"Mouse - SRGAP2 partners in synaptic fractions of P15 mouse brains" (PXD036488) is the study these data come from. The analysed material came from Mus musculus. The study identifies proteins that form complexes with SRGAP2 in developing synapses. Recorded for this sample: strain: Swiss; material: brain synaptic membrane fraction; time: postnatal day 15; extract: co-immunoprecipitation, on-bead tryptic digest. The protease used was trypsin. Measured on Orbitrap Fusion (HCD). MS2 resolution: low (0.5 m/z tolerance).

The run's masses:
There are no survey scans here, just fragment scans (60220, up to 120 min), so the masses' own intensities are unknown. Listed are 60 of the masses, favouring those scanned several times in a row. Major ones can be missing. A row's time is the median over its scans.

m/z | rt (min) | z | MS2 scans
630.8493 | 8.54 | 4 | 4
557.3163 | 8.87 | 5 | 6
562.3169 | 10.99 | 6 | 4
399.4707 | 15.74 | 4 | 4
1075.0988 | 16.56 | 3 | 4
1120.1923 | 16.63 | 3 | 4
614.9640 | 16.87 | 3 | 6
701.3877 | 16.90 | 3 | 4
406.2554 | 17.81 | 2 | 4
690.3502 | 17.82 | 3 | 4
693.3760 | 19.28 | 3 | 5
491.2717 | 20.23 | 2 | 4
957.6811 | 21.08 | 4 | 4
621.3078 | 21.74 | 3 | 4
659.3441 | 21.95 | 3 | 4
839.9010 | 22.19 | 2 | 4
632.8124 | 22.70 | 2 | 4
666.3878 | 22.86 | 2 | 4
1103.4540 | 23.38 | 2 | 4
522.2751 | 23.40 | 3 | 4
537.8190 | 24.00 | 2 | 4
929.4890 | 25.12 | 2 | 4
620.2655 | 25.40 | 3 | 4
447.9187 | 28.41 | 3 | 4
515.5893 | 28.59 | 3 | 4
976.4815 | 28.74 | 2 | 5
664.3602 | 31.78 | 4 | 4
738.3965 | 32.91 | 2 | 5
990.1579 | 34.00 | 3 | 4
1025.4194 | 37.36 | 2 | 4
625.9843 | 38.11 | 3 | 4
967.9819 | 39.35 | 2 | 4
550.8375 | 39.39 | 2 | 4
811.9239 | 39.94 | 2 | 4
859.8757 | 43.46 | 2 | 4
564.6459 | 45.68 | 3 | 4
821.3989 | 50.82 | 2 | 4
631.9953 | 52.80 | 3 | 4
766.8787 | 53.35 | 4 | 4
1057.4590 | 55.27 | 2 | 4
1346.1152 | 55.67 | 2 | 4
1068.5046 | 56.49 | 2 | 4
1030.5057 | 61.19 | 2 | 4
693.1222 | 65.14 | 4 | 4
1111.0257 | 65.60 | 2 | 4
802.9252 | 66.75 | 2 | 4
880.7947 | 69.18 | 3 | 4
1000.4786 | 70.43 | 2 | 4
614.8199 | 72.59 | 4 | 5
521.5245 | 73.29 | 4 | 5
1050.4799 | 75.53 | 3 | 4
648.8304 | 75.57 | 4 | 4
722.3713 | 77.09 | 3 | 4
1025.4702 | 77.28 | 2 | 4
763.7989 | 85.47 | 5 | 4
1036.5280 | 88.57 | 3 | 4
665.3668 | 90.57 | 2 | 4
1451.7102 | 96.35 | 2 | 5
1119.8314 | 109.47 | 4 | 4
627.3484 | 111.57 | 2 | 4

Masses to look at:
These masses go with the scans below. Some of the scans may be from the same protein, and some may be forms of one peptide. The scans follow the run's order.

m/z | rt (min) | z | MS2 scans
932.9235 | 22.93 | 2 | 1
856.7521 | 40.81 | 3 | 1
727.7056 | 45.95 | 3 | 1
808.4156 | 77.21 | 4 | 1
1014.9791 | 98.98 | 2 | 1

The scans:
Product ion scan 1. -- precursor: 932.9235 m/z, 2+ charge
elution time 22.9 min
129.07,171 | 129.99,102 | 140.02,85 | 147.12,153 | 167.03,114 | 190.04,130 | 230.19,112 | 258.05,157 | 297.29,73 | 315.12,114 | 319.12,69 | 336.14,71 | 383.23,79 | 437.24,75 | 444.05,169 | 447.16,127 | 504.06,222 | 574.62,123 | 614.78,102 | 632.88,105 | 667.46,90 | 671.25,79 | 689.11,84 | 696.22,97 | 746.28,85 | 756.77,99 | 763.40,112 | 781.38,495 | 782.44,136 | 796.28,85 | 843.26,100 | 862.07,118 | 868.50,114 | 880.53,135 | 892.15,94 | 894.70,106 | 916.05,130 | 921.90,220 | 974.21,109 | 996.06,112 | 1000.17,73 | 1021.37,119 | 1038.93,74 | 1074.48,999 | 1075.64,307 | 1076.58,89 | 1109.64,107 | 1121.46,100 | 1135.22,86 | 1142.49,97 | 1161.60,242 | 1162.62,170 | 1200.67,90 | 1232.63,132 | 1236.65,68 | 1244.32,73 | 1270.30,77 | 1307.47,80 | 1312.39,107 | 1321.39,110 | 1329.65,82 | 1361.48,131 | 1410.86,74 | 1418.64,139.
Annotation:
m/z 147.12: y1
m/z 781.38: y7
m/z 880.53: y8
m/z 1074.48: y10
m/z 1161.60: y11
m/z 1232.63: y12
m/z 1418.64: y14
m/z 190.04: b1
m/z 319.12: b2
m/z 447.16: b3
m/z 504.06: b4
m/z 129.07: y1-H2O
m/z 763.40: y7-H2O
m/z 782.44: y7 isotope
m/z 1075.64: y10 isotope
m/z 1162.62: y11 isotope
Suggested sequence: (+42.01)-M(+15.99)EQGEASPPVPAEHEAK 0.99
Source protein: Rho guanine nucleotide exchange factor 10 (Arhgef10, Q8C033)

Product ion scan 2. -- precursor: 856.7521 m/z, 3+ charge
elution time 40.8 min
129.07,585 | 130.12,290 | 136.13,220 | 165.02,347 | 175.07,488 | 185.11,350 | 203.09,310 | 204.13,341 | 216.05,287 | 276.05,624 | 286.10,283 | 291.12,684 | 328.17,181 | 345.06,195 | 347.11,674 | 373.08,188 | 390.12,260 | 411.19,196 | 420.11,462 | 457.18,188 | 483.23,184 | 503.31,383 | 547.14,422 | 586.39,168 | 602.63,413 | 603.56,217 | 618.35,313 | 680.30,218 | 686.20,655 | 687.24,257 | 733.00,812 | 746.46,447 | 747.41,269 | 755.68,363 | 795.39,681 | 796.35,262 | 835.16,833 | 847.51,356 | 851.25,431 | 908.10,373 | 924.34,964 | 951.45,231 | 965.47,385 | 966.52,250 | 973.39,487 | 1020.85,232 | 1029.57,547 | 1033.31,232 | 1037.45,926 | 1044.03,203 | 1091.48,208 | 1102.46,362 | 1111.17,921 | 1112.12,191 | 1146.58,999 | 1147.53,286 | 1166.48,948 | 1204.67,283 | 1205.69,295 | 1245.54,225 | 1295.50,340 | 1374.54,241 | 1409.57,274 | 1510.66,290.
Annotation:
m/z 175.07: y1
m/z 390.12: y3
m/z 503.31: y4
m/z 618.35: y5
m/z 746.46: y6
m/z 1245.54: y10
m/z 1374.54: y11
m/z 851.25: y14^2
m/z 908.10: y15^2
m/z 965.47: y16^2
m/z 1029.57: y17^2
m/z 1111.17: y18^2
m/z 1146.58: y19^2
m/z 276.05: b2
m/z 347.11: b3
m/z 1033.31: b17^2
m/z 136.13: imm. Y
m/z 747.41: y6 isotope
Suggested sequence: M(+15.99)QAYQDIKAKEEQELQDIQSR picked at isotope +1 0.99
Source protein: Neuronal membrane glycoprotein M6-b (Gpm6b, P35803)

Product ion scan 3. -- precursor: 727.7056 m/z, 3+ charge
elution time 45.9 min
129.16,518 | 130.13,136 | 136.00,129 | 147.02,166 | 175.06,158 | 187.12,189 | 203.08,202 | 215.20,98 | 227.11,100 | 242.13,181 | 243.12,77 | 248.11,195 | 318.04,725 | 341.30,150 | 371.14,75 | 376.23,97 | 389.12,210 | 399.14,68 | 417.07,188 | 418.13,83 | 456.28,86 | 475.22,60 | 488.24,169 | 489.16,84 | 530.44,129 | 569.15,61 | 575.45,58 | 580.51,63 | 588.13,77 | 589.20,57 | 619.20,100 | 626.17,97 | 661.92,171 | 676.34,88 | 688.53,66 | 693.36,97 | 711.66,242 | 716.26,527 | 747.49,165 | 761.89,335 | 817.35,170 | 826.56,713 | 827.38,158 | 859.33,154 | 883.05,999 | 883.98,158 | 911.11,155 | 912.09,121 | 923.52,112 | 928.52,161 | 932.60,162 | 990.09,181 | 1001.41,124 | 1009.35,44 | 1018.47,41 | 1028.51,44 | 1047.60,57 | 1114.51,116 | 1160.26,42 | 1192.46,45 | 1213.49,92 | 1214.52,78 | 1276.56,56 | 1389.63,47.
Annotation:
m/z 147.02: y1
m/z 248.11: y2
m/z 376.23: y3
m/z 475.22: y4
m/z 588.13: y5
m/z 580.51: y10^2
m/z 661.92: y11^2
m/z 711.66: y12^2
m/z 761.89: y13^2
m/z 826.56: y14^2
m/z 883.05: y15^2
m/z 932.60: y16^2
m/z 990.09: y17^2
m/z 1047.60: y18^2
m/z 203.08: b2
m/z 318.04: b3
m/z 417.07: b4
m/z 530.44: b5
m/z 859.33: b8
m/z 626.17: b11^2
m/z 1018.47: b18^2
m/z 129.16: y1-H2O
m/z 1028.51: y9-NH3
m/z 817.35: y14-H2O^2
m/z 923.52: y16-H2O^2
m/z 399.14: b4-H2O
m/z 1389.63: b12-H2O
m/z 175.06: a2
m/z 389.12: a4
m/z 136.00: imm. Y
Suggested sequence: SDDVIETVYNDRGEIVKTK 0.99
Source protein: Rho guanine nucleotide exchange factor 10 (Arhgef10, Q8C033)

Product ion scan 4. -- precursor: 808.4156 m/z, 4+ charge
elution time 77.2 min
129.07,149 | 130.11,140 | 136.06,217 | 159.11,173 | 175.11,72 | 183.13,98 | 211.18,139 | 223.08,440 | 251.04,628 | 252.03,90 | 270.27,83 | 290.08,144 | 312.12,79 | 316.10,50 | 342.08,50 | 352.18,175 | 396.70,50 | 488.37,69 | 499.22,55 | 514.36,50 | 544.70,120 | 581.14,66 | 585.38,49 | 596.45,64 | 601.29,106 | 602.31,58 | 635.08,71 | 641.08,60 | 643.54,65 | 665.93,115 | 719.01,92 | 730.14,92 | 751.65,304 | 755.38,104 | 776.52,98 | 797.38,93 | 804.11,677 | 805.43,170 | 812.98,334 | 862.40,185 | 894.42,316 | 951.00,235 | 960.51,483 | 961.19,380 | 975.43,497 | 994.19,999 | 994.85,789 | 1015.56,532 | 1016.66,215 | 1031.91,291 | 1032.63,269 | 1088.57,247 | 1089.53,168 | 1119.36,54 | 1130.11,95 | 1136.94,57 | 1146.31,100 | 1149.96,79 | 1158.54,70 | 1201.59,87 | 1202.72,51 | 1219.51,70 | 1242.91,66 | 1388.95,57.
Annotation:
m/z 805.43: y7
m/z 975.43: y9
m/z 488.37: y9^2
m/z 1088.57: y10
m/z 544.70: y10^2
m/z 1201.59: y11
m/z 776.52: y20^3
m/z 960.51: y25^3
m/z 994.19: y26^3
m/z 1031.91: y27^3
m/z 251.04: b2
m/z 352.18: b3
m/z 812.98: b14^2
m/z 894.42: b15^2
m/z 951.00: b16^2
m/z 1015.56: b17^2
m/z 129.07: y1-H2O
m/z 223.08: a2
m/z 601.29: b6-H2O or y11^2
m/z 136.06: imm. Y
m/z 1089.53: y10 isotope
m/z 1202.72: y11 isotope
Suggested sequence: HLTPLGREFEGEEEYLEILGITREQSGK 0.90
Source protein: Limbic system-associated membrane protein (Lsamp, Q8BLK3)

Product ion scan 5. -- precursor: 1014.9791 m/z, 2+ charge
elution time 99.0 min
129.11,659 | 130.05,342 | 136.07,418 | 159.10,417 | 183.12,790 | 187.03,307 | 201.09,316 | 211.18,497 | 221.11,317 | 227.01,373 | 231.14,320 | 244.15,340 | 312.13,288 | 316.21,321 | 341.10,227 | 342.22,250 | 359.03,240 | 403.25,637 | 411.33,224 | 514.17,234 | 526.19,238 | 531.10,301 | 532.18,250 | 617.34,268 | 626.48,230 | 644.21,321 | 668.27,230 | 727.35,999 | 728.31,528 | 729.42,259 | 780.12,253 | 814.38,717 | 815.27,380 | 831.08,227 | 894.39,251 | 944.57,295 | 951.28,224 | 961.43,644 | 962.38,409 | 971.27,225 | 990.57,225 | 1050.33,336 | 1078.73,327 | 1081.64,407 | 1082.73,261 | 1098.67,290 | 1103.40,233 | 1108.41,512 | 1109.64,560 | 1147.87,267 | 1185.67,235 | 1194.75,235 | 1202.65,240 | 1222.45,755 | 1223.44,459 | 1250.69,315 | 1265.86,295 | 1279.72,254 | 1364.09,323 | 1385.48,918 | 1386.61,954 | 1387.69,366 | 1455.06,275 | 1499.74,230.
Annotation:
m/z 403.25: y3
m/z 727.35: y6
m/z 814.38: y7
m/z 961.43: y8
m/z 1108.41: y9
m/z 1222.45: y10
m/z 1385.48: y11
m/z 531.10: b5
m/z 644.21: b6
m/z 514.17: b5-NH3
m/z 136.07: imm. Y
m/z 728.31: y6 isotope
m/z 815.27: y7 isotope
m/z 962.38: y8 isotope
m/z 1223.44: y10 isotope
m/z 1386.61: y11 isotope
Suggested sequence: ATENDIYNFFSPLNPMR 0.99
Source protein: Heterogeneous nuclear ribonucleoprotein H2 (Hnrnph2, P70333)

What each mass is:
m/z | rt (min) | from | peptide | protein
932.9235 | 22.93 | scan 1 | (+42.01)-M(+15.99)EQGEASPPVPAEHEAK | Arhgef10
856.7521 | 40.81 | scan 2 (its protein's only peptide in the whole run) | M(+15.99)QAYQDIKAKEEQELQDIQSR picked at isotope +1 | Gpm6b (rests on one peptide)
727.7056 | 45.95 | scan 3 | SDDVIETVYNDRGEIVKTK | Arhgef10
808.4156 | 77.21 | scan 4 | HLTPLGREFEGEEEYLEILGITREQSGK | Lsamp
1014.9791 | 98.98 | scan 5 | ATENDIYNFFSPLNPMR | Hnrnph2

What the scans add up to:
- Scans 1 and 3: 2 peptides of Rho guanine nucleotide exchange factor 10 (Arhgef10, Q8C033). These scans cover residues 1-17 and 620-638 of its 1345 residues.